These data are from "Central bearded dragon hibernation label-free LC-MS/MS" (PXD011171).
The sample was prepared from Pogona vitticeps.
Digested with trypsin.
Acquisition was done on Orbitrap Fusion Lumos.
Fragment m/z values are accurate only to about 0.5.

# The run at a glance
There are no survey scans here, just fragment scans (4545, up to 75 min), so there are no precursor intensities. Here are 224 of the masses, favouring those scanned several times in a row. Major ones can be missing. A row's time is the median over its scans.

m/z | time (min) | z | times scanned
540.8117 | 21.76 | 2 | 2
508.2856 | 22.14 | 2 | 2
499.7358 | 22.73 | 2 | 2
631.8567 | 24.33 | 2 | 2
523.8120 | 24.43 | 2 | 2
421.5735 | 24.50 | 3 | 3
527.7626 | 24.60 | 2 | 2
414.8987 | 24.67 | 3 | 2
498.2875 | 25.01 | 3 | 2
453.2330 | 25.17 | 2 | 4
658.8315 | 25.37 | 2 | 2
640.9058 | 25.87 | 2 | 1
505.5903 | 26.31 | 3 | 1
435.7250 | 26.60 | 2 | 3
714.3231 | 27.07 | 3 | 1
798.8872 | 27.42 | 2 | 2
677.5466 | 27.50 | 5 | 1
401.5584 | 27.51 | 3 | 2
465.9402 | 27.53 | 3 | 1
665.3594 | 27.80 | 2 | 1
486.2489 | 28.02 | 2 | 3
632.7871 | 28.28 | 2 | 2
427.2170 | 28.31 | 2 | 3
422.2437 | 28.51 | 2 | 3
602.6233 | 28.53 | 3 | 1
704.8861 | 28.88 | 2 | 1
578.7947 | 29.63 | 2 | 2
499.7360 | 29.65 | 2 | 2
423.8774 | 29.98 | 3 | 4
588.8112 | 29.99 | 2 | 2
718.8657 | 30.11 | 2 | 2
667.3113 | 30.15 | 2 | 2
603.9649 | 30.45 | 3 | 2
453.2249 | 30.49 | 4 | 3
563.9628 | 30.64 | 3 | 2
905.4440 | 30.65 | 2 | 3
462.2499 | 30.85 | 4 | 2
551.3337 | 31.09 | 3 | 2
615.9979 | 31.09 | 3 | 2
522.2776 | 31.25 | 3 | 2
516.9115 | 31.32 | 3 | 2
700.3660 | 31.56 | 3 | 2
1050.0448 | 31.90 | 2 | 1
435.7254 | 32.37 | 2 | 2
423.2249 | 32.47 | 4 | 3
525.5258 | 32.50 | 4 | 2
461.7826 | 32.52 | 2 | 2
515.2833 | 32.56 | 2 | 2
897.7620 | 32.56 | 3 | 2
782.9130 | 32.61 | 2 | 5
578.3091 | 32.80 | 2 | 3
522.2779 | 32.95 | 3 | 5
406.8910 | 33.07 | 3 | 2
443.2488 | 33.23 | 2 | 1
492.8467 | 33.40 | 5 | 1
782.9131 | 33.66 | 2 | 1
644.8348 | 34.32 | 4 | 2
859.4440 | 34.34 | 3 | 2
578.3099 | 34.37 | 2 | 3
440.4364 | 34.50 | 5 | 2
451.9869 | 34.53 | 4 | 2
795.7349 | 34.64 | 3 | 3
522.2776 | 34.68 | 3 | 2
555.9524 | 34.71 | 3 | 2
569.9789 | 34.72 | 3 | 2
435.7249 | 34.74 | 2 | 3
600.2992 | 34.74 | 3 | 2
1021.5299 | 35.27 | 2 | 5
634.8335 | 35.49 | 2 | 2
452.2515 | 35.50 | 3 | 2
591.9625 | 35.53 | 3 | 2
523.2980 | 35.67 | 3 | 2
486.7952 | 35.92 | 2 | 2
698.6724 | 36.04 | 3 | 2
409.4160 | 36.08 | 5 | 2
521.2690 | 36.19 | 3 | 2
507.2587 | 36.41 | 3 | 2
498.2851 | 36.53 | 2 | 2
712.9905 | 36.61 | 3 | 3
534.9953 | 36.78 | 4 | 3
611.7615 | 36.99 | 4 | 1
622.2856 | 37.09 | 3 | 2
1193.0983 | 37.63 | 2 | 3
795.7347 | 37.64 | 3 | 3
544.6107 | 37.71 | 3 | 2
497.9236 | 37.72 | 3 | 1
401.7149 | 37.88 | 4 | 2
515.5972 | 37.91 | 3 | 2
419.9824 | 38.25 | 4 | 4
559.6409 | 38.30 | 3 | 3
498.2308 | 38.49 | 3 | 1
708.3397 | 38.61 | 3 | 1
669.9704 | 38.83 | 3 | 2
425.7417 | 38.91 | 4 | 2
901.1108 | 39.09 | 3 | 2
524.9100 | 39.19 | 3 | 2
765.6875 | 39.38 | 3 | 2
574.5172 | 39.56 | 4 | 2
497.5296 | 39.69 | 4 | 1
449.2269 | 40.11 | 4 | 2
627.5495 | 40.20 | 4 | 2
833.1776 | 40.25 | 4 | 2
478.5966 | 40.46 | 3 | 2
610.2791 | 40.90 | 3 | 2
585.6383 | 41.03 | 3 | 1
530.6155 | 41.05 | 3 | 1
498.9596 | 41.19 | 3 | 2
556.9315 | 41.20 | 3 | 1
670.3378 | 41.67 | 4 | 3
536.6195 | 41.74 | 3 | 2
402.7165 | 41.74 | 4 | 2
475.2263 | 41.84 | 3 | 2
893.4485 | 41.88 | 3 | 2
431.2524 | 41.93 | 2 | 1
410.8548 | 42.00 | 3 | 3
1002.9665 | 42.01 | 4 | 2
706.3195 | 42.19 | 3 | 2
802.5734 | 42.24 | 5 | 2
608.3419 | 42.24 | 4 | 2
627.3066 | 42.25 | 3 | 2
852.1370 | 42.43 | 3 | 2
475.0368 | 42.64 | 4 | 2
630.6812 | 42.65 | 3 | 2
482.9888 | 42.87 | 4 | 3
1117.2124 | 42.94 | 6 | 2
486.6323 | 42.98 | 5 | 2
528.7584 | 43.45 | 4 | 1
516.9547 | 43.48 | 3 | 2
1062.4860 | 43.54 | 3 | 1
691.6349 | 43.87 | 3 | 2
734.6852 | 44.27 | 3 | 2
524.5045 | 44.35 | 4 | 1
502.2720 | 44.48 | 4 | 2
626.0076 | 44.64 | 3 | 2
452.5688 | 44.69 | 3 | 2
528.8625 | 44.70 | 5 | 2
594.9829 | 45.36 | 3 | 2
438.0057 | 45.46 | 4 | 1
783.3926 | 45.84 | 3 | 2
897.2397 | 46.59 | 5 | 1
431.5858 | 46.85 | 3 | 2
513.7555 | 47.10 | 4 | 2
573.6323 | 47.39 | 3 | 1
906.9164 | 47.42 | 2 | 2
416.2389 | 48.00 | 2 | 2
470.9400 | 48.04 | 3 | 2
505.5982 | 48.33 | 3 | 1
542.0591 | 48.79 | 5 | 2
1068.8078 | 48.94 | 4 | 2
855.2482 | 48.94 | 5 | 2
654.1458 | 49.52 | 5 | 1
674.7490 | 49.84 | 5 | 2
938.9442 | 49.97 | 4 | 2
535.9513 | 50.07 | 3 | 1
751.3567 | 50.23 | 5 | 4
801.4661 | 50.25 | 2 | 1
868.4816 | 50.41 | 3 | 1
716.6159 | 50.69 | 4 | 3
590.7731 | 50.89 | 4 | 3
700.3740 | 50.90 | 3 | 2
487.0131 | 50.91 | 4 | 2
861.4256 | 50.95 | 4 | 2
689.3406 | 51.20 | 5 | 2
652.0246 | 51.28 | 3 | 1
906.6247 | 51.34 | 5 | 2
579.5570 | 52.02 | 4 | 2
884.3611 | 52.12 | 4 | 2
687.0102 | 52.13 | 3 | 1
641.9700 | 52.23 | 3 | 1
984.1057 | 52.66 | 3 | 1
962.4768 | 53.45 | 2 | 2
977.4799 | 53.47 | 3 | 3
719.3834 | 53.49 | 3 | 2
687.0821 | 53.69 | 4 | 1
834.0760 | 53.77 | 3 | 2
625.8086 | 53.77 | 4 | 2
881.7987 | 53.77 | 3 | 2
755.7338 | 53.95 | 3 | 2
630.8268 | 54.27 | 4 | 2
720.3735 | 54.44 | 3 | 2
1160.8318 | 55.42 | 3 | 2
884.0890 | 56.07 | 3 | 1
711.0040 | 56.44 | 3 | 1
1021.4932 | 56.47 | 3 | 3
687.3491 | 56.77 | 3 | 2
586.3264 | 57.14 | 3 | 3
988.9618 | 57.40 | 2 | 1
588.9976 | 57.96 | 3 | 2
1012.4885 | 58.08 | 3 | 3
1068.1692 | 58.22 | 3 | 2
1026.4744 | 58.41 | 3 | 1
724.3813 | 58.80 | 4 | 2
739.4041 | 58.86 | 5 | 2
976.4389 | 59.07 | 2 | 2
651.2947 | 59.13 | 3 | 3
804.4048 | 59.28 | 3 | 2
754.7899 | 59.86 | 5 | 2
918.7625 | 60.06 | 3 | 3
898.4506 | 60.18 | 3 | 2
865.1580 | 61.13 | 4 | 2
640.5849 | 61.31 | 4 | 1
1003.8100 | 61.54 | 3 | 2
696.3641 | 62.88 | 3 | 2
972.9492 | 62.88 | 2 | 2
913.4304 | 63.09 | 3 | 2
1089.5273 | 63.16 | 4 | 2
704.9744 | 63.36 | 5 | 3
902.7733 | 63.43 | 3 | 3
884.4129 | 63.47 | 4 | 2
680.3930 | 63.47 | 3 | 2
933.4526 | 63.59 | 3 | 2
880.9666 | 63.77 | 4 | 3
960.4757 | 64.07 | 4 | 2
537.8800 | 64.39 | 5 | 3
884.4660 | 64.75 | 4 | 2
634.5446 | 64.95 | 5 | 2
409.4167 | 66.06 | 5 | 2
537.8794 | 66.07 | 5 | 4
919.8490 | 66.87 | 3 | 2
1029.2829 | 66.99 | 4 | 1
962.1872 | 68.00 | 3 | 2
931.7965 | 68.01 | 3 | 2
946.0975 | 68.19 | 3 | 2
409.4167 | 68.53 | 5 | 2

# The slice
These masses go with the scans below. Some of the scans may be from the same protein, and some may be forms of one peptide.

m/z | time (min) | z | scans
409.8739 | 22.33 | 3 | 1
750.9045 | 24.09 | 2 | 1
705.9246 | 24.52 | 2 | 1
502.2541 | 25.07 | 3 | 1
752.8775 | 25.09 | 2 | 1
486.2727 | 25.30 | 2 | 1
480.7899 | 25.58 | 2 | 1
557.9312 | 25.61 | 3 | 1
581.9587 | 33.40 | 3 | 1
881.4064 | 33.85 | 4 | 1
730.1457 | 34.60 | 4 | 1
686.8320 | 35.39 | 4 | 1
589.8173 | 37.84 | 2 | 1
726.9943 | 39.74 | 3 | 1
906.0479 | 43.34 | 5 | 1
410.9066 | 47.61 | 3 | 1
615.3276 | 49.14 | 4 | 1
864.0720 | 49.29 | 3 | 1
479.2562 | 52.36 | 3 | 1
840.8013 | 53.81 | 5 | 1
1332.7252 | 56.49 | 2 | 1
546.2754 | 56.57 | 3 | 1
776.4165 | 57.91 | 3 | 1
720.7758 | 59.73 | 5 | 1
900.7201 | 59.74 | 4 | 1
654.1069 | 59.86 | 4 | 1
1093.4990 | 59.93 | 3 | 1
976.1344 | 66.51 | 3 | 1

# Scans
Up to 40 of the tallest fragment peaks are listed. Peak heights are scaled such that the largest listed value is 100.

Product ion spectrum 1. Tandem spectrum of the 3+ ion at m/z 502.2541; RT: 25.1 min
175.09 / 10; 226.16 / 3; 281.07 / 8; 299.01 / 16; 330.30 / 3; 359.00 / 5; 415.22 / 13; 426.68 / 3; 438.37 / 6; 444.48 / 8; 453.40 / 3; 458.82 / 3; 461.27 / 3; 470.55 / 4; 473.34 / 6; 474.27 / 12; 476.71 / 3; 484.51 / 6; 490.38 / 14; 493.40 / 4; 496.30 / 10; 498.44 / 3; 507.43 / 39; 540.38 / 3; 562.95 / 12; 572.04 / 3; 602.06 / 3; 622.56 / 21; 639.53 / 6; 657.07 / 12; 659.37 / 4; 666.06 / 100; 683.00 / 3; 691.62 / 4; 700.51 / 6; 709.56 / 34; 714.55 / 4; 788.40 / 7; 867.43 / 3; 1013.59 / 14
Identified fragments: 474.27 y4, 659.37 y6, 330.30 y6++, 788.40 y7, 458.82 y8++, 1013.59 y9, 507.43 y9++, 572.04 y10++, 622.56 y11++, 666.06 y12++, 444.48 y12+++, 709.56 y13++, 175.09 b2, 498.44 y9-H2O++, 562.95 y10-H2O++, 657.07 y12-H2O++, 496.30 precursor-H2O+++
What it could be: {"SSSTEPKEGKPTEK": "99%"}
Source protein: Neurofilament heavy polypeptide (NEFH, A0A6J0UED7)

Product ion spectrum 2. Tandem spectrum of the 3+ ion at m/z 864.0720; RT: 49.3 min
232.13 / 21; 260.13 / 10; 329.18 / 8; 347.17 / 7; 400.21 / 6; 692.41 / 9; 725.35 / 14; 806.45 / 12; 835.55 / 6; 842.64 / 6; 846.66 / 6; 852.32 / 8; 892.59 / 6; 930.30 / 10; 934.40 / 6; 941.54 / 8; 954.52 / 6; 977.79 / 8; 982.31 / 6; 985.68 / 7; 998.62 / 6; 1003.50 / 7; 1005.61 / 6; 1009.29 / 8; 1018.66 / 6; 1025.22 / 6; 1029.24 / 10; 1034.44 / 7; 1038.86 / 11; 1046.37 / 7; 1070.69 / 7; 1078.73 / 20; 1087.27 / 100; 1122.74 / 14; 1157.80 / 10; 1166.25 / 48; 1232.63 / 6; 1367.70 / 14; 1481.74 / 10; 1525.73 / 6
Identified fragments: 692.41 y6, 806.45 y7, 1034.44 y9, 1232.63 y11, 852.32 y14++, 930.30 y16++, 1038.86 y18++, 1087.27 y19++, 725.35 y19+++, 1122.74 y20++, 1166.25 y21++, 260.13 b2, 347.17 b3, 835.55 b15++, 998.62 b18++, 892.59 y15-H2O++, 329.18 b3-H2O, 400.21 b4-H2O, 232.13 a2
What it could be: {"C[Carbamidomethyl]VSAPGC[Carbamidomethyl]GVWQRPTIDNPNYNGK": "99%"}
Source protein: Calnexin (CANX, A0A6J0SU44)

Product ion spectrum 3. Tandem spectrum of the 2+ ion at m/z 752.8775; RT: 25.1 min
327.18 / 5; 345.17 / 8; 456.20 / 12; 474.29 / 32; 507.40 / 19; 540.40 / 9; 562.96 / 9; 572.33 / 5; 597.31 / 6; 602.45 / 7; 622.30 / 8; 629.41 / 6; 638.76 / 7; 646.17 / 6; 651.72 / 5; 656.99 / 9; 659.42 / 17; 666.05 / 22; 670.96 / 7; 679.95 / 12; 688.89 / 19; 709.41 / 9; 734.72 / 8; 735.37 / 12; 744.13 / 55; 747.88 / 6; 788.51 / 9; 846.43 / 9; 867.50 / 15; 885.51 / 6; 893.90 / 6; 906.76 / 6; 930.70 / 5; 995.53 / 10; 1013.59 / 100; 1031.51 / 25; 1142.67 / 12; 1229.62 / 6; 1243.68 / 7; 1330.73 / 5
The same neutral mass as scan 1, at another charge and at about the same time. The peaks in common include scan 1's y4, y6, y7, y9, y11++, y12++ and y13++.
Identified fragments: 474.29 y4, 602.45 y5, 659.42 y6, 788.51 y7, 1013.59 y9, 1142.67 y10, 1243.68 y11, 622.30 y11++, 1330.73 y12, 666.05 y12++, 709.41 y13++, 846.43 b8, 1031.51 b10, 1229.62 b12, 679.95 b13++, 456.20 y4-H2O, 995.53 y9-H2O, 562.96 y10-H2O++, 656.99 y12-H2O++, 345.17 b4-H2O, 885.51 b9-H2O, 507.40 y9++ or b10-H2O++, 744.13 precursor-H2O++
What it could be: {"SSSTEPKEGKPTEK": "99%"}
Source protein: Neurofilament heavy polypeptide (NEFH, A0A6J0UED7)

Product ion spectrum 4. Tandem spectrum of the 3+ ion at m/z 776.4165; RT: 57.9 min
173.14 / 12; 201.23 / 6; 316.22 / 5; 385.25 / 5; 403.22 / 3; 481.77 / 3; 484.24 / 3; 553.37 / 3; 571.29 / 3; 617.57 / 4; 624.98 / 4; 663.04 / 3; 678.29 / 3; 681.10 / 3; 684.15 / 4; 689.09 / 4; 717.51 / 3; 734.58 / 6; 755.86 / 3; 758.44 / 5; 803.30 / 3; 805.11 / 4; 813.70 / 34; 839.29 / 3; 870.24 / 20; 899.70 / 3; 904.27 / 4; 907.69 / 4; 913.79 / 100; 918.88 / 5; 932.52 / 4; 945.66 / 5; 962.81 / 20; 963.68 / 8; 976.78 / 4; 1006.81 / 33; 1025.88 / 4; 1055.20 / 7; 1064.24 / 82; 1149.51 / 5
Identified fragments: 962.81 y9, 617.57 y12++, 734.58 y14++, 813.70 y16++, 870.24 y17++, 913.79 y18++, 1006.81 y20++, 1064.24 y21++, 201.23 b2, 316.22 b3, 403.22 b4, 945.66 y9-NH3, 385.25 b4-H2O, 571.29 b6-H2O, 173.14 a2, 963.68 y9 isotope
What it could be: {"SLDSVSIASFSSLAPSPGPPVRR": "90%"}
Source protein: Rab GTPase-binding effector protein 2 (RABEP2, A0A6J0TLZ7)

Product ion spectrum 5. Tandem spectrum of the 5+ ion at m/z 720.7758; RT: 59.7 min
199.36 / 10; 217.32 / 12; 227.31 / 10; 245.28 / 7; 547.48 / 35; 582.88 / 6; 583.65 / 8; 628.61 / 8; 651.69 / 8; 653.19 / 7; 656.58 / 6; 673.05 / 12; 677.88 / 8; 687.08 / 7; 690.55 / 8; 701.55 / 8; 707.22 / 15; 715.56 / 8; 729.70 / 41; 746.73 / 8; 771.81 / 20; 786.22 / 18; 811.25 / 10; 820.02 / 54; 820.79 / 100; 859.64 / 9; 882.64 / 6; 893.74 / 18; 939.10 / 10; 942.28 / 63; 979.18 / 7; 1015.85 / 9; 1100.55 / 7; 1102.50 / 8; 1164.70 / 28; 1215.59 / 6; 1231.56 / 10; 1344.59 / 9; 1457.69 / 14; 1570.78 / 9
Identified fragments: 199.36 y3++, 882.64 y8, 1164.70 y11, 582.88 y11++, 656.58 y12++, 707.22 y13++, 771.81 y14++, 820.02 y15++, 893.74 y16++, 942.28 y17++, 628.61 y17+++, 1015.85 y18++, 227.31 b2, 1457.69 b14, 729.70 b14++, 1570.78 b15, 859.64 b16++, 939.10 b26+++, 653.19 b6-H2O, 786.22 y22+++ or b15++
What it could be: {"LLEGEEC[Carbamidomethyl]RLGSGVGLFPFPETFPKGPSISTHIK": "90%"}
Source protein: Neurofilament heavy polypeptide (NEFH, A0A6J0UED7)

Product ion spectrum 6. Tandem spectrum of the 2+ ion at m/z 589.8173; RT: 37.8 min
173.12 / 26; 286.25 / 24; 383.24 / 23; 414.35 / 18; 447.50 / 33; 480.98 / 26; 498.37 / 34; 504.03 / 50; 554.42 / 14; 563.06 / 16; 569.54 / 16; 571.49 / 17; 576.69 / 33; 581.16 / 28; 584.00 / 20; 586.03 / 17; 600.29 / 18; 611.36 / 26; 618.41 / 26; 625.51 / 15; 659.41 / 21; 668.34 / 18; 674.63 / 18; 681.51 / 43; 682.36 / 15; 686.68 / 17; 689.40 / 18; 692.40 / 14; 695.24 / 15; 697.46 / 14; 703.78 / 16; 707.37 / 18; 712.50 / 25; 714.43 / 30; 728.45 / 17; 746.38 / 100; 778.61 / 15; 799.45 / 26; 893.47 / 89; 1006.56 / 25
Identified fragments: 618.41 y5, 689.40 y6, 746.38 y7, 893.47 y8, 447.50 y8++, 1006.56 y9, 504.03 y9++, 173.12 b2, 728.45 y7-H2O, 286.25 b3 or y2-NH3
What it could be: {"TALFGANSNRK": "99%"}
Source protein: V-type proton ATPase subunit E 1 (ATP6V1E1, A0A6J0TB53)

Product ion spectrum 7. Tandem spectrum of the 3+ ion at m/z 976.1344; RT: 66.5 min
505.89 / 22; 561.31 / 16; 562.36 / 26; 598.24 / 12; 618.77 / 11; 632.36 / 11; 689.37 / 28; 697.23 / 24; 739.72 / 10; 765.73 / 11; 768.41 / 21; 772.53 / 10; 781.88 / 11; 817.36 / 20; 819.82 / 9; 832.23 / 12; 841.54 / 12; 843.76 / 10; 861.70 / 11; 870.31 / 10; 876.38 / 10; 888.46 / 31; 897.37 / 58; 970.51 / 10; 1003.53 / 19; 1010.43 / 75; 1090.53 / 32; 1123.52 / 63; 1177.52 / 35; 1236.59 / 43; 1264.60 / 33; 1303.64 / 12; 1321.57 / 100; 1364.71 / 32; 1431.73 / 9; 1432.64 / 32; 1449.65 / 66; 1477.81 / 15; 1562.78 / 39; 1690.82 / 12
Identified fragments: 561.31 y4, 632.36 y5, 689.37 y6, 817.36 y7, 888.46 y8, 1003.53 y9, 1090.53 y10, 1177.52 y11, 1264.60 y12, 1321.57 y13, 1449.65 y14, 1562.78 y15, 781.88 y15++, 1690.82 y16, 598.24 b5, 697.23 b6, 768.41 b7, 897.37 b8, 1010.43 b9, 505.89 b9++, 1123.52 b10, 562.36 b10++, 1236.59 b11, 618.77 b11++, 1364.71 b12, 1477.81 b13, 739.72 b13++, 832.23 b15++, 1303.64 y13-H2O, 1432.64 y14-NH3, 970.51 precursor-H2O+++
What it could be: {"SHEDEVAELLLQIQGSSSDAQGAWEAR": "98%"}
Source protein: Neurofilament heavy polypeptide (NEFH, A0A6J0UED7)

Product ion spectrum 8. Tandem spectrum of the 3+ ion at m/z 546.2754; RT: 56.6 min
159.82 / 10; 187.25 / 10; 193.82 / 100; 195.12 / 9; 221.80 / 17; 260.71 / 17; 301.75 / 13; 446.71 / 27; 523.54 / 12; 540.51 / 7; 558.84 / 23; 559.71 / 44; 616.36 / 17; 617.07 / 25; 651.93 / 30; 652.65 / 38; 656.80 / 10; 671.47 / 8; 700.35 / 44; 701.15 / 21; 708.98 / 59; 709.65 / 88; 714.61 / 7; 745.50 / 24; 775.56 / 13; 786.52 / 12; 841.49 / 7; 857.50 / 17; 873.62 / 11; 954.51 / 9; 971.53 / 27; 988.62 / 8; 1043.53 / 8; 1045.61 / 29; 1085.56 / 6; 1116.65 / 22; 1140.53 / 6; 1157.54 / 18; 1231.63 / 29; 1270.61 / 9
Identified fragments: 745.50 y5, 873.62 y6, 988.62 y7, 1045.61 y8, 523.54 y8++, 1116.65 y9, 558.84 y9++, 1231.63 y10, 616.36 y10++, 651.93 y11++, 708.98 y12++, 446.71 b9++, 971.53 y7-NH3, 540.51 precursor-H2O+++
What it could be: {"GYNADAGDKWIWLK": "99%"}
Source protein: NADH dehydrogenase [ubiquinone] 1 alpha subcomplex subunit 10, mitochondrial (NDUFA10, A0ABM5EQ19)

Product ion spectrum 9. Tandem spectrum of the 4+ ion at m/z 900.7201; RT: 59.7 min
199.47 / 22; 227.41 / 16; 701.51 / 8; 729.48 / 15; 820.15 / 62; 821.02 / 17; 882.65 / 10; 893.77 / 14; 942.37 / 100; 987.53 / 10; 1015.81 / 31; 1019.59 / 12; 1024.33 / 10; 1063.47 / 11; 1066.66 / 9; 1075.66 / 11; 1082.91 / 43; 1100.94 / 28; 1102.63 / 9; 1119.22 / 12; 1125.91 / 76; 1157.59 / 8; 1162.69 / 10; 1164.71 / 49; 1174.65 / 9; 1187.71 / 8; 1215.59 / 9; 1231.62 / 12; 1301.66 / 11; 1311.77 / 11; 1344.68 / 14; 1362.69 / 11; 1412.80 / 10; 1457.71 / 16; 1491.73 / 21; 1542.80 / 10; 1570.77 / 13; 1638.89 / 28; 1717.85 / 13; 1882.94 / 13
Same neutral mass as scan 5, at another charge and at about the same time. The peaks in common include scan 5's b15, y3++, y8, y11, y15++, y16++, y17++ and y18++.
Identified fragments: 199.47 y3++, 882.65 y8, 1164.71 y11, 1311.77 y12, 1412.80 y13, 1638.89 y15, 820.15 y15++, 893.77 y16++, 1882.94 y17, 942.37 y17++, 1015.81 y18++, 1100.94 y20++, 987.53 b8, 1157.59 b10, 1301.66 b12, 1457.71 b14, 729.48 b14++, 1570.77 b15, 1717.85 b16, 1542.80 a15 or b29-H2O++
What it could be: {"LLEGEEC[Carbamidomethyl]RLGSGVGLFPFPETFPKGPSISTHIK": "99%"}
Source protein: Neurofilament heavy polypeptide (NEFH, A0A6J0UED7)

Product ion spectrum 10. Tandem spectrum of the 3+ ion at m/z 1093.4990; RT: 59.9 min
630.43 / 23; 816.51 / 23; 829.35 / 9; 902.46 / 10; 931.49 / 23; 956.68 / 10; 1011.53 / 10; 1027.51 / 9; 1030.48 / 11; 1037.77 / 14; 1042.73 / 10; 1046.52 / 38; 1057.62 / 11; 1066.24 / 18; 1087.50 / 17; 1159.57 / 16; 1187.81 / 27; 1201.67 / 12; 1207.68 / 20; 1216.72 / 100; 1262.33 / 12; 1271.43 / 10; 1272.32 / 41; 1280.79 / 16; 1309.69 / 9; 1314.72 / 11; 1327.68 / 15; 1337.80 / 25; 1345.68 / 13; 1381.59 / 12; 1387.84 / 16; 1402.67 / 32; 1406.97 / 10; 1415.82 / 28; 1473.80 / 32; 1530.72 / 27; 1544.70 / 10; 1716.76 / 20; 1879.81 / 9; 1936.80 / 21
Identified fragments: 630.43 y5, 816.51 y7, 931.49 y8, 1046.52 y9, 1159.57 y10, 1345.68 y12, 1402.67 y13, 1530.72 y15, 1716.76 y17, 1879.81 y18, 1936.80 y19, 1037.77 y20++, 1066.24 y21++, 1280.79 y25++, 1387.84 y27++, 1327.68 y12-H2O, 1207.68 y24-H2O++, 829.35 b9-H2O, 1381.59 b15-H2O, 1544.70 b16-H2O, 1216.72 y11 or y24++, 1473.80 y14 or y29++, 1087.50 precursor-H2O+++
What it could be: {"GGAFDGTLQGPFGHGYGEGAGEGIDDADWVVAR": "99%"}
Source protein: EH domain-containing protein 3 (LOC110082565, A0ABM5GMH0)

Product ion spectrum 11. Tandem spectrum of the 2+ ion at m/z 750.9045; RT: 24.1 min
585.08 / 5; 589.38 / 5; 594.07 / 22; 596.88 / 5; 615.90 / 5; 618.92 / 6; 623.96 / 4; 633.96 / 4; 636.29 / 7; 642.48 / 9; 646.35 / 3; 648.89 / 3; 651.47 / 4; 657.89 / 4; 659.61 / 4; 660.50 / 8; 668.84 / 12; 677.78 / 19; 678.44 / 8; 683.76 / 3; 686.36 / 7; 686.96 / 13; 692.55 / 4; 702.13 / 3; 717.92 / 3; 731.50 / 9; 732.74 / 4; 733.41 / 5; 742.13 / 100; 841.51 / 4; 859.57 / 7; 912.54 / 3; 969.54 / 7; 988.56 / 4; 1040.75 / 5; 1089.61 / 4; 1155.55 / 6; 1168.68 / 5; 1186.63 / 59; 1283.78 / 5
Identified fragments: 589.38 y6, 660.50 y7, 731.50 y8, 859.57 y9, 988.56 y10, 1089.61 y11, 1186.63 y12, 594.07 y12++, 657.89 y13++, 912.54 b9, 969.54 b10, 1155.55 b12, 1283.78 b13, 1168.68 y12-H2O, 677.78 y14-H2O++ or b14++, 742.13 precursor-H2O++
What it could be: {"EGKPTEKAAGGEKAK": "99%"}
Source protein: Neurofilament heavy polypeptide (NEFH, A0A6J0UED7)

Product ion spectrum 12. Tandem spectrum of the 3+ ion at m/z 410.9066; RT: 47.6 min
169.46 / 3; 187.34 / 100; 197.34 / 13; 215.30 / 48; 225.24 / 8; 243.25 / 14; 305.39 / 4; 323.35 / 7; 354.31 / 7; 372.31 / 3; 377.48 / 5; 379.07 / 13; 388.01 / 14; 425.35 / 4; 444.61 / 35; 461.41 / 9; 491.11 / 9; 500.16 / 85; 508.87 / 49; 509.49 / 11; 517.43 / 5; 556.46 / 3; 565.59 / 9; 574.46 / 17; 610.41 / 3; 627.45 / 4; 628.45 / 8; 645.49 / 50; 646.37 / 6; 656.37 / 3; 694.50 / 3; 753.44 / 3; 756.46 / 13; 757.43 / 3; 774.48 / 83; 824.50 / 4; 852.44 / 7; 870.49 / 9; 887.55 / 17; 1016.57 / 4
Identified fragments: 305.39 y3, 461.41 y4, 574.46 y5, 645.49 y6, 323.35 y6++, 774.48 y7, 388.01 y7++, 887.55 y8, 444.61 y8++, 1016.57 y9, 508.87 y9++, 565.59 y10++, 215.30 b2, 627.45 y6-H2O, 628.45 y6-NH3, 756.46 y7-H2O, 379.07 y7-H2O++, 870.49 y8-NH3, 197.34 b2-H2O, 187.34 a2, 646.37 y6 isotope, 757.43 y7-H2O isotope
What it could be: {"TIELEALRGTK": "99%"}
Source protein: Neurofilament heavy polypeptide (NEFH, A0A6J0UED7)

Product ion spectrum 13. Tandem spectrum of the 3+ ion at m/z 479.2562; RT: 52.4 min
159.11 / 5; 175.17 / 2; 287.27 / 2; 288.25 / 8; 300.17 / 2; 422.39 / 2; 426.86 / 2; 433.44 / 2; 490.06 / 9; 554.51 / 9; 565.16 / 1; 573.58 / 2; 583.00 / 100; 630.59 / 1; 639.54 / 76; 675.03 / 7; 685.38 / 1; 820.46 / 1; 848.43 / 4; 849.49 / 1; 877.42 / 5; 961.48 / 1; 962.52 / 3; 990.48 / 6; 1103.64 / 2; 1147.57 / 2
Identified fragments: 175.17 y1, 288.25 y2, 433.44 y6++, 490.06 y7++, 554.51 y8++, 583.00 y9++, 639.54 y10++, 675.03 y11++, 159.11 b2, 848.43 y6-NH3, 1147.57 y9-NH3, 849.49 y6-NH3 isotope
What it could be: {"SAIGELYEREIR": "99%"}
Source protein: Neurofilament heavy polypeptide (NEFH, A0A6J0UED7)

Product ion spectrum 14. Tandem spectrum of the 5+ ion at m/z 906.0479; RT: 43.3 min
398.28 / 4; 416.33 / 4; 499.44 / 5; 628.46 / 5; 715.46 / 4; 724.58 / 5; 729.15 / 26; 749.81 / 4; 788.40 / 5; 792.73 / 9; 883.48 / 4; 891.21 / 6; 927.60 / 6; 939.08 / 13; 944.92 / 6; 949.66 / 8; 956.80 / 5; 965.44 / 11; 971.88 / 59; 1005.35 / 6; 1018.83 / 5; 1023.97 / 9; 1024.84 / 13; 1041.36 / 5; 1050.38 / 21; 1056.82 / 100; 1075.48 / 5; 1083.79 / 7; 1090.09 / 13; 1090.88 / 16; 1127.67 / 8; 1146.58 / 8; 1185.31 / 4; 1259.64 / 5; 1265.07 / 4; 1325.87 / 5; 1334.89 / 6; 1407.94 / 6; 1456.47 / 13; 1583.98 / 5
Identified fragments: no assignments
What it could be: no confident match

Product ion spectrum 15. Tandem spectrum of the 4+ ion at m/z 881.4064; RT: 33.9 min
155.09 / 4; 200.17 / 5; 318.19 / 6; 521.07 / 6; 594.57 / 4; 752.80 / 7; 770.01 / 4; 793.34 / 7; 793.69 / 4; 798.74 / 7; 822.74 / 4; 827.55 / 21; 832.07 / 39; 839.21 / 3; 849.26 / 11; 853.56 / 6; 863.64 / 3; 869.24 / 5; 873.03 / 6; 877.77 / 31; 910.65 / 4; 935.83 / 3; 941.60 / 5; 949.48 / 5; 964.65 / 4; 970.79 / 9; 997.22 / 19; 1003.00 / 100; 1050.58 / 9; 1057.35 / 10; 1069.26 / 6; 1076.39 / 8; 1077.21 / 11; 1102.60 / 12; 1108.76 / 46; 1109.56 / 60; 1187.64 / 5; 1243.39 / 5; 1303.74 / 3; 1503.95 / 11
Identified fragments: 949.48 y8, 1187.64 y10, 594.57 y10++, 1303.74 y22++, 941.60 y24+++, 970.79 y25+++, 1503.95 y26++, 1003.00 y26+++, 1057.35 y27+++, 1076.39 y28+++, 1108.76 y29+++, 200.17 b2, 1102.60 y29-H2O+++, 1050.58 y9 or y18++
What it could be: {"AQPGYPSSEYSQQSRQPSGYHHTSESQKSQR": "90%"}
Source protein: Protein bassoon isoform X1 (BSN, A0ABM5FKL8)

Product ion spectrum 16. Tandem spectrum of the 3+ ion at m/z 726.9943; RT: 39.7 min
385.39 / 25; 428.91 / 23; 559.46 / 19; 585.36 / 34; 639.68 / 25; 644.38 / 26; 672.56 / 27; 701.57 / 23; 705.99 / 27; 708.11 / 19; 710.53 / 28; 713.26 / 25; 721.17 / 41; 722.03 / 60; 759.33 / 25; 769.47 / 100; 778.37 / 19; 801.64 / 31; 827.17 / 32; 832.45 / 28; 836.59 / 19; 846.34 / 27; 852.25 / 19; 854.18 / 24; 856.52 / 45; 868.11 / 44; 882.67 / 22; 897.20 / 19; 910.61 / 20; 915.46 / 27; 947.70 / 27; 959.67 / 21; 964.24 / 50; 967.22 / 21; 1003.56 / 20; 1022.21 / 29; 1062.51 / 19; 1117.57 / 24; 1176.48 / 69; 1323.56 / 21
Identified fragments: 585.36 y5, 769.47 y7, 385.39 y7++, 856.52 y8, 428.91 y8++, 1003.56 y9, 1117.57 y11, 559.46 y11++, 882.67 y17++, 964.24 y18++, 644.38 b5, 759.33 b6, 1062.51 b9, 1176.48 b11, 1323.56 b12, 705.99 b13++, 915.46 b8-H2O, 846.34 b7 or b16++, 721.17 precursor-H2O+++
What it could be: {"HDYVEDSSEGGFSPSPGRQK": "99%"}
Source protein: Protein bassoon isoform X1 (BSN, A0ABM5FKL8)

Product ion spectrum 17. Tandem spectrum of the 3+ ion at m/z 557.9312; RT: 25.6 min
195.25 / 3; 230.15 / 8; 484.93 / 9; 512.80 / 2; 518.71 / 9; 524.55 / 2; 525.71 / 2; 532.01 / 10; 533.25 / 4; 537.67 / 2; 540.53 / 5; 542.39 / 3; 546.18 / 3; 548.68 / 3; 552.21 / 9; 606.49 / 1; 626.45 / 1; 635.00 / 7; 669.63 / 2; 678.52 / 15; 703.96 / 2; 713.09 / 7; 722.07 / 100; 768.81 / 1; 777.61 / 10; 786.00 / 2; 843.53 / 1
Identified fragments: 484.93 y8++, 542.39 y9++, 635.00 y11++, 678.52 y12++, 722.07 y13++, 786.00 y14++, 230.15 b2, 518.71 y14-NH3+++ or y14-H2O+++, 552.21 precursor-H2O+++
What it could be: {"TQSSGQDGRSHEQVR": "99%"}
Source protein: Phosphatidylinositol 4-phosphate 5-kinase type-1 gamma isoform X1 (PIP5K1C, A0ABM5ELM6)

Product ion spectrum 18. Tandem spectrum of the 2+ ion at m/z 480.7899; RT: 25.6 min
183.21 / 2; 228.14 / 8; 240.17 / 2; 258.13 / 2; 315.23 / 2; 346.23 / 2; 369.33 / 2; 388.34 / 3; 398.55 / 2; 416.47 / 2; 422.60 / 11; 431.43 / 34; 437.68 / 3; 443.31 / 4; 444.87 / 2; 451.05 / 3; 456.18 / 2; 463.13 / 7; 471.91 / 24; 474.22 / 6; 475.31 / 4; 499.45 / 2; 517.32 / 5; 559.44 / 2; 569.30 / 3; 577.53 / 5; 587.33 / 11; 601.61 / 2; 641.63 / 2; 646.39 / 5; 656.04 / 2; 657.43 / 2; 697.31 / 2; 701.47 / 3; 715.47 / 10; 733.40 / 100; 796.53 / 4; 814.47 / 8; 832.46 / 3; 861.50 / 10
Identified fragments: 388.34 y3, 517.32 y4, 646.39 y5, 733.40 y6, 861.50 y7, 431.43 y7++, 228.14 b2, 315.23 b3, 701.47 b6, 814.47 b7, 715.47 y6-H2O, 796.53 b7-H2O, 471.91 precursor-H2O++
What it could be: {"VKSEEKIK": "99%"}
Source protein: Neurofilament heavy polypeptide (NEFH, A0A6J0UED7)

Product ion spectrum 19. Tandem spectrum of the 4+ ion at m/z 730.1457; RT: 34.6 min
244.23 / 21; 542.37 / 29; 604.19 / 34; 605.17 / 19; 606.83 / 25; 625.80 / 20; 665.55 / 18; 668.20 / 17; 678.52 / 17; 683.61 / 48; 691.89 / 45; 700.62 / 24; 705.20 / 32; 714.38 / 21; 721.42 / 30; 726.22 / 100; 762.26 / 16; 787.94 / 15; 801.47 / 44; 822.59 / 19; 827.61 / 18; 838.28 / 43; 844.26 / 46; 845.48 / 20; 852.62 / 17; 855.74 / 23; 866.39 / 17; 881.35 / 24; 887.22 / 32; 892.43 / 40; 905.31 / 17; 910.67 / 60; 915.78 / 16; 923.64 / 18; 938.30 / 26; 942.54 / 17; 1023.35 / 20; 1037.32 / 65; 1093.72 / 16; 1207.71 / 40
Identified fragments: 244.23 y2, 1207.71 y12, 606.83 y17+++, 938.30 y18++, 625.80 y18+++, 1037.32 y20++, 691.89 y20+++, 801.47 y23+++, 844.26 y24+++, 887.22 y25+++, 910.67 y26+++, 892.43 b26+++, 787.94 y15-H2O++, 714.38 b7-H2O, 604.19 b6 or y12++, 942.54 y9 or b9, 1093.72 y21++ or y11-NH3
What it could be: {"TSAEQSKLPTGPQEKKPPASSEGKPLPK": "99%"}
Source protein: Protein bassoon isoform X1 (BSN, A0ABM5FKL8)

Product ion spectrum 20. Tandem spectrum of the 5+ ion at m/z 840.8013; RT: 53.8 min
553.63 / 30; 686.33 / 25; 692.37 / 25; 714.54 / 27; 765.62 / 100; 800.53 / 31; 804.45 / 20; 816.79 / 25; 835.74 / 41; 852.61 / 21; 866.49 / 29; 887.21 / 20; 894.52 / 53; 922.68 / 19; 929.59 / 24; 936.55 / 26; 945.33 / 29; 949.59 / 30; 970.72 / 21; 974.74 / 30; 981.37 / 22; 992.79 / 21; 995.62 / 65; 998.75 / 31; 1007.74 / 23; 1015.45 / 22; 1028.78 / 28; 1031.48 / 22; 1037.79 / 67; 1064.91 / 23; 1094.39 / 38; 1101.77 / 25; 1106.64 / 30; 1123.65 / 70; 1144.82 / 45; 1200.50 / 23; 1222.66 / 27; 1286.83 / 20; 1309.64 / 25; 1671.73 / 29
Identified fragments: 553.63 y4, 765.62 y6, 894.52 y7, 995.62 y8, 1123.65 y9, 1222.66 y10, 1309.64 y11, 1671.73 y14, 1007.74 y17++, 800.53 y21+++, 981.37 y27+++, 714.54 b7, 929.59 b9, 866.49 b17++, 945.33 b19++, 1037.79 b21++, 692.37 b21+++, 1094.39 b22++, 1106.64 y9-NH3, 936.55 b19-H2O++, 1028.78 b21-H2O++, 686.33 a7 or b21-H2O+++
What it could be: {"HSDSSAESKQDSSTKGVASIAIQTISDC[Carbamidomethyl]SVQTEPDQLHR": "90%"}
Source protein: Protein bassoon isoform X1 (BSN, A0ABM5FKL8)

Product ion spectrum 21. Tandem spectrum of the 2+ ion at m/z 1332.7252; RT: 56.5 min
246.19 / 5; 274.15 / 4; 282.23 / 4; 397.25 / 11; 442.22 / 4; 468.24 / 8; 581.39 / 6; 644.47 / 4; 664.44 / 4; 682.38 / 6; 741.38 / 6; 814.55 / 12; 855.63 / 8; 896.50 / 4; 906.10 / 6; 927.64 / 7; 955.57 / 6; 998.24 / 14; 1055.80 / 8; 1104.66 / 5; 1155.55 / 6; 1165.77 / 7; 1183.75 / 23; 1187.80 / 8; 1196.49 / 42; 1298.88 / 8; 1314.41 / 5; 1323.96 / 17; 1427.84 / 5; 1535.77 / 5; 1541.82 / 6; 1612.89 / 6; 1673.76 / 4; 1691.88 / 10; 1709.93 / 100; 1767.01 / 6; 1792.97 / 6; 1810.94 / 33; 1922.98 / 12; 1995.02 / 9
Identified fragments: 644.47 y5, 814.55 y7, 927.64 y8, 1183.75 y10, 1298.88 y11, 1427.84 y12, 1541.82 y13, 1612.89 y14, 1709.93 y15, 855.63 y15++, 1810.94 y16, 906.10 y16++, 1995.02 y18, 998.24 y18++, 1196.49 y22++, 274.15 b2, 442.22 b4, 741.38 b7, 955.57 b9, 1165.77 y10-H2O, 1691.88 y15-H2O, 1792.97 y16-H2O, 246.19 a2, 1323.96 precursor-H2O++
What it could be: {"C[Carbamidomethyl]IPALDALTPANEDQKIGIEIVKR": "99%"}
Source protein: 60 kDa heat shock protein, mitochondrial (HSPD1, A0ABM5EQQ7)

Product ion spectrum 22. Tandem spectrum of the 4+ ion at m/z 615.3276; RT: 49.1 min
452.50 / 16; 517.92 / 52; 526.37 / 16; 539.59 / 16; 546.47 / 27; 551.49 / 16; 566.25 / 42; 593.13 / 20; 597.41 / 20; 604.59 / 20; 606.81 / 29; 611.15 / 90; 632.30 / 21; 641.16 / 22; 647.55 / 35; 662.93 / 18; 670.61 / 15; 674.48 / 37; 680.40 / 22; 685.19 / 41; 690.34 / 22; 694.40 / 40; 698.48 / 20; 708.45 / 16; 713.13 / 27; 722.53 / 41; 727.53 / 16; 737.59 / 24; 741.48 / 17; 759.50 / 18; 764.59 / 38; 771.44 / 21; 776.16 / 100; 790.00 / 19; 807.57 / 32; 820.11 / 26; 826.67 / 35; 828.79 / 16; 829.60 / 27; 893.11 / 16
Identified fragments: 698.48 y6, 662.93 y11++, 727.53 y12++, 776.16 y13++, 517.92 y13+++, 826.67 y14++, 526.37 b4, 694.40 b6, 807.57 b7, 680.40 y6-H2O
What it could be: {"PHQYPALTPEQKKELSDIAHR": "99%"}
Source protein: Fructose-bisphosphate aldolase (ALDOA, A0A6J0U140)

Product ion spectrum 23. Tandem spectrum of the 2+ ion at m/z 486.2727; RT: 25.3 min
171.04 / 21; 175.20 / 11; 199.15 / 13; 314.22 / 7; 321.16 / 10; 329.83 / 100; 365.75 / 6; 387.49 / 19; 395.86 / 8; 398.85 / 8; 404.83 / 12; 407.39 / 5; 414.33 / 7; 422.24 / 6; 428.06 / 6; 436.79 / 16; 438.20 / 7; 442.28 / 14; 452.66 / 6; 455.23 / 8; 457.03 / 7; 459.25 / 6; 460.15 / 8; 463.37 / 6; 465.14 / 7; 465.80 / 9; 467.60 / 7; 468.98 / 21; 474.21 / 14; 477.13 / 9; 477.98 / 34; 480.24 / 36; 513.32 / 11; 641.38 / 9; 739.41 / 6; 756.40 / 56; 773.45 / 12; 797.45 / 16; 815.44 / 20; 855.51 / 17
Identified fragments: 175.20 y1, 459.25 y3, 329.83 y5++, 773.45 y6, 387.49 y6++, 436.79 y7++, 199.15 b2, 442.28 b4, 513.32 b5, 641.38 b6, 797.45 b7, 756.40 y6-NH3, 855.51 y7-NH3, 414.33 a4, 477.13 precursor-H2O++
What it could be: {"VVDQAQRR": "99%"}
Source protein: Actin-related protein 3 (ACTR3, A0A6J0SG13)

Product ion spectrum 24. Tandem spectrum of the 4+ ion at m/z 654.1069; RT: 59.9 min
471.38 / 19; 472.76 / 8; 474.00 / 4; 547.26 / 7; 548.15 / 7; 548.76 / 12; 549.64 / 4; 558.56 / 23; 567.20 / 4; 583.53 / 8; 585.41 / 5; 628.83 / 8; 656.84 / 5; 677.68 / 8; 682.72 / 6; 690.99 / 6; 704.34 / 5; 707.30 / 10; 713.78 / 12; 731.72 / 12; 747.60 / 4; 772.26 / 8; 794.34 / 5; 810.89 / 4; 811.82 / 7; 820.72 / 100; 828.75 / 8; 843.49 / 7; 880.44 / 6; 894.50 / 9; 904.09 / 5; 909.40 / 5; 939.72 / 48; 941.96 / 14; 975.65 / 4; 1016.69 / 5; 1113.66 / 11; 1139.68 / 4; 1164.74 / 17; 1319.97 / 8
Relative to scan 5, the neutral mass is about 986.44 Da lighter. Shared peaks include that scan's y11, y12++, y13++ and y17++. Shifted by that mass: that scan's b14 to 471.38 (b6 here).
Identified fragments: 585.41 y5, 939.72 y9, 1164.74 y11, 656.84 y12++, 707.30 y13++, 547.26 y15+++, 941.96 y17++, 677.68 y18+++, 471.38 b6, 731.72 b8, 828.75 b9, 975.65 b10
What it could be: {"LGSGVGLFPFPETFPKGPSISTHIK": "90%"}
Source protein: Neurofilament heavy polypeptide (NEFH, A0A6J0UED7)

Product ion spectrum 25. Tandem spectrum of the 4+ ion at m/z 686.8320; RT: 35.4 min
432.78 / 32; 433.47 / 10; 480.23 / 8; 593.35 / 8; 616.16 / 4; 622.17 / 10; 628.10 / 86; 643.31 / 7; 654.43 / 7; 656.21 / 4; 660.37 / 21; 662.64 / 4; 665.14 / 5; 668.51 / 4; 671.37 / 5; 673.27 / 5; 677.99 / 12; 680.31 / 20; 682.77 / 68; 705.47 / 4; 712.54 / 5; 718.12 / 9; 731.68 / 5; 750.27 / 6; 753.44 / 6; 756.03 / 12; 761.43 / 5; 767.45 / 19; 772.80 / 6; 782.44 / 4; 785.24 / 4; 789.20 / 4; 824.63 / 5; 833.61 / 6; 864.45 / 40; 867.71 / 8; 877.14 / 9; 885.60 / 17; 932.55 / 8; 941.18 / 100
Identified fragments: 480.23 y4, 593.35 y5, 680.31 y6, 767.45 y7, 864.45 y8, 432.78 y8++, 761.43 b12++, 833.61 b14++, 877.14 b15++, 941.18 b16++, 628.10 b16+++, 660.37 b17+++, 718.12 b19+++, 756.03 b20+++
What it could be: {"SYERESMERPQKGSSKPSSLSMSR": "90%"}
Source protein: Protein bassoon isoform X1 (BSN, A0ABM5FKL8)

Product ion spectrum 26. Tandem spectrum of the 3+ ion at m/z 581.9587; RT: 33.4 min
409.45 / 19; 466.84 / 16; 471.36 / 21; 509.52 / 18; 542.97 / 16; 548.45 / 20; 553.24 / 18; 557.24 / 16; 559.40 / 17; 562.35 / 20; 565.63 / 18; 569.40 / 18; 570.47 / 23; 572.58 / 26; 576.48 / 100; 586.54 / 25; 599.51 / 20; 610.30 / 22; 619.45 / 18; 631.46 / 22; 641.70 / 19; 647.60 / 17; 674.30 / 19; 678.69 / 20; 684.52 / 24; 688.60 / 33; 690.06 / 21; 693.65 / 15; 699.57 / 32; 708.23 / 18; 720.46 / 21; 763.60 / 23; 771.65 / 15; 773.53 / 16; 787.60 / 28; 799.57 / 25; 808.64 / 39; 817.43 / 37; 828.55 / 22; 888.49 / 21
Identified fragments: 548.45 y5, 619.45 y6, 720.46 y7, 817.43 y8, 409.45 y8++, 699.57 y13++, 763.60 y14++, 799.57 b7
What it could be: {"SMKDHVTKPTAMGQGR": "99%"}
Source protein: Protein FAM131B isoform X1 (FAM131B, A0ABM5FR88)

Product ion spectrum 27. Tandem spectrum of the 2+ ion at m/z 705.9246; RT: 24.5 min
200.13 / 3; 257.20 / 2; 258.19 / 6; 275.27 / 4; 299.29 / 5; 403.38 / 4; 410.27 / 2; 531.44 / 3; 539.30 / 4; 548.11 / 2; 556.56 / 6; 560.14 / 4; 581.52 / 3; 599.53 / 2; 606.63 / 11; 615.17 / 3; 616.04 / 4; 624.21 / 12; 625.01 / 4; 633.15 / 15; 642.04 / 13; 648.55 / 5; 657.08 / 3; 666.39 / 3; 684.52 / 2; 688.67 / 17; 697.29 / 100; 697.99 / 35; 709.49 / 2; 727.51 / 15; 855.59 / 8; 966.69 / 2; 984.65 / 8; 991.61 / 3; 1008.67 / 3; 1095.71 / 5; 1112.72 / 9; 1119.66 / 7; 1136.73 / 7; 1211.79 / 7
Identified fragments: 275.27 y2, 403.38 y3, 531.44 y4, 727.51 y6, 855.59 y7, 984.65 y8, 1112.72 y9, 1211.79 y10, 606.63 y10++, 642.04 y11++, 200.13 b2, 299.29 b3, 684.52 b6, 1008.67 b9, 1136.73 b10, 257.20 y2-H2O, 258.19 y2-NH3, 709.49 y6-H2O, 966.69 y8-H2O, 1095.71 y9-NH3, 410.27 b4-NH3, 539.30 b5-NH3, 666.39 b6-H2O, 991.61 b9-NH3, 1119.66 b10-NH3, 633.15 b11++ or y11-H2O++, 697.29 precursor-H2O++
What it could be: {"QAVQEKPVKKQK": "99%"}
Source protein: Activated RNA polymerase II transcriptional coactivator p15 (SUB1, A0A6J0UU21)

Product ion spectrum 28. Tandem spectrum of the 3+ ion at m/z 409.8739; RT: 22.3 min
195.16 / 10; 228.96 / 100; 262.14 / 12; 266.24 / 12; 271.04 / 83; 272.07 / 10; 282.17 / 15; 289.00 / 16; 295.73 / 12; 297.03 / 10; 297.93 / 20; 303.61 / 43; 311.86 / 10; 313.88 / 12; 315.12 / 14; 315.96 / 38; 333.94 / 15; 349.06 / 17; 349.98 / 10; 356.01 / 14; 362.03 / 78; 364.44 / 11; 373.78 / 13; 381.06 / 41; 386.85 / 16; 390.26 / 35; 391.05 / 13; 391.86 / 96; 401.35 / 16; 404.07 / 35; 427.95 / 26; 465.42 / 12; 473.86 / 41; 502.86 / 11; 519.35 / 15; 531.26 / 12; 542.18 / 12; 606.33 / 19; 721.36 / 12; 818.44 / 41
Identified fragments: 262.14 y2, 390.26 y3, 519.35 y4, 606.33 y5, 303.61 y5++, 721.36 y6, 818.44 y7, 473.86 y8++, 542.18 y9++, 362.03 y9+++, 381.06 y10+++, 282.17 b3, 311.86 b6++, 404.07 precursor-H2O+++
What it could be: {"SGHKPDSEKSR": "99%"}
Source protein: Protein bassoon isoform X1 (BSN, A0ABM5FKL8)

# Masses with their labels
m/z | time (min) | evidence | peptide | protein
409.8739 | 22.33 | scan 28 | SGHKPDSEKSR | BSN
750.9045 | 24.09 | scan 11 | EGKPTEKAAGGEKAK | NEFH
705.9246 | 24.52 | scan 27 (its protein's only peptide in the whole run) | QAVQEKPVKKQK | SUB1 (rests on one peptide)
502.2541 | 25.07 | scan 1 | SSSTEPKEGKPTEK | NEFH
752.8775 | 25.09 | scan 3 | SSSTEPKEGKPTEK | NEFH
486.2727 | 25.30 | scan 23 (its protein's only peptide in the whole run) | VVDQAQRR | ACTR3 (rests on one peptide)
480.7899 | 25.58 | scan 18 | VKSEEKIK | NEFH
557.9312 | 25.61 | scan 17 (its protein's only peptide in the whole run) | TQSSGQDGRSHEQVR | PIP5K1C (rests on one peptide)
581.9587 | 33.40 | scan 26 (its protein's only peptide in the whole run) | SMKDHVTKPTAMGQGR | FAM131B (rests on one peptide)
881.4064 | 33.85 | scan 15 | AQPGYPSSEYSQQSRQPSGYHHTSESQKSQR | BSN
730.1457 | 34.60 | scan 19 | TSAEQSKLPTGPQEKKPPASSEGKPLPK | BSN
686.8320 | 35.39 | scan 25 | SYERESMERPQKGSSKPSSLSMSR | BSN
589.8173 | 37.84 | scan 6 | TALFGANSNRK | ATP6V1E1
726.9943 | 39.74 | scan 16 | HDYVEDSSEGGFSPSPGRQK | BSN
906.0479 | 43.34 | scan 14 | no label | -
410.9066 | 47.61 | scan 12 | TIELEALRGTK | NEFH
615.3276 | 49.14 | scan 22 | PHQYPALTPEQKKELSDIAHR | ALDOA
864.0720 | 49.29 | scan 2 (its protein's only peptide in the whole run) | C[Carbamidomethyl]VSAPGC[Carbamidomethyl]GVWQRPTIDNPNYNGK | CANX (rests on one peptide)
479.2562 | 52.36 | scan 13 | SAIGELYEREIR | NEFH
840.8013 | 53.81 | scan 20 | HSDSSAESKQDSSTKGVASIAIQTISDC[Carbamidomethyl]SVQTEPDQLHR | BSN
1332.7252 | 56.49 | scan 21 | C[Carbamidomethyl]IPALDALTPANEDQKIGIEIVKR | HSPD1
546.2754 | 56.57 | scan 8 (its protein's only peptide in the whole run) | GYNADAGDKWIWLK | NDUFA10 (rests on one peptide)
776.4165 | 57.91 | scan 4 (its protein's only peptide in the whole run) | SLDSVSIASFSSLAPSPGPPVRR | RABEP2 (rests on one peptide)
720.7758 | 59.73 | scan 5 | LLEGEEC[Carbamidomethyl]RLGSGVGLFPFPETFPKGPSISTHIK | NEFH
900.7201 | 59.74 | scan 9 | LLEGEEC[Carbamidomethyl]RLGSGVGLFPFPETFPKGPSISTHIK | NEFH
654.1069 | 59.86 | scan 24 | LGSGVGLFPFPETFPKGPSISTHIK | NEFH
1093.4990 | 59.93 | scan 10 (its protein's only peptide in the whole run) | GGAFDGTLQGPFGHGYGEGAGEGIDDADWVVAR | EH domain-containing protein 3 (A0ABM5GMH0) (rests on one peptide)
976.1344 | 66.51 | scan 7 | SHEDEVAELLLQIQGSSSDAQGAWEAR | NEFH

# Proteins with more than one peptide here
- Scans 1, 3, 5, 7, 9, 11, 12, 13, 18 and 24: 8 peptides of Neurofilament heavy polypeptide (NEFH, A0A6J0UED7). These scans cover residues 143-154, 236-262, 332-342, 408-448 and 900-921 of its 925 residues.
- Scans 15, 16, 19, 20, 25 and 28: 6 peptides of Protein bassoon isoform X1 (BSN, A0ABM5FKL8). These scans cover residues 556-583, 778-797, 840-850, 2679-2717, 3530-3553 and 3765-3795 of its 4044 residues.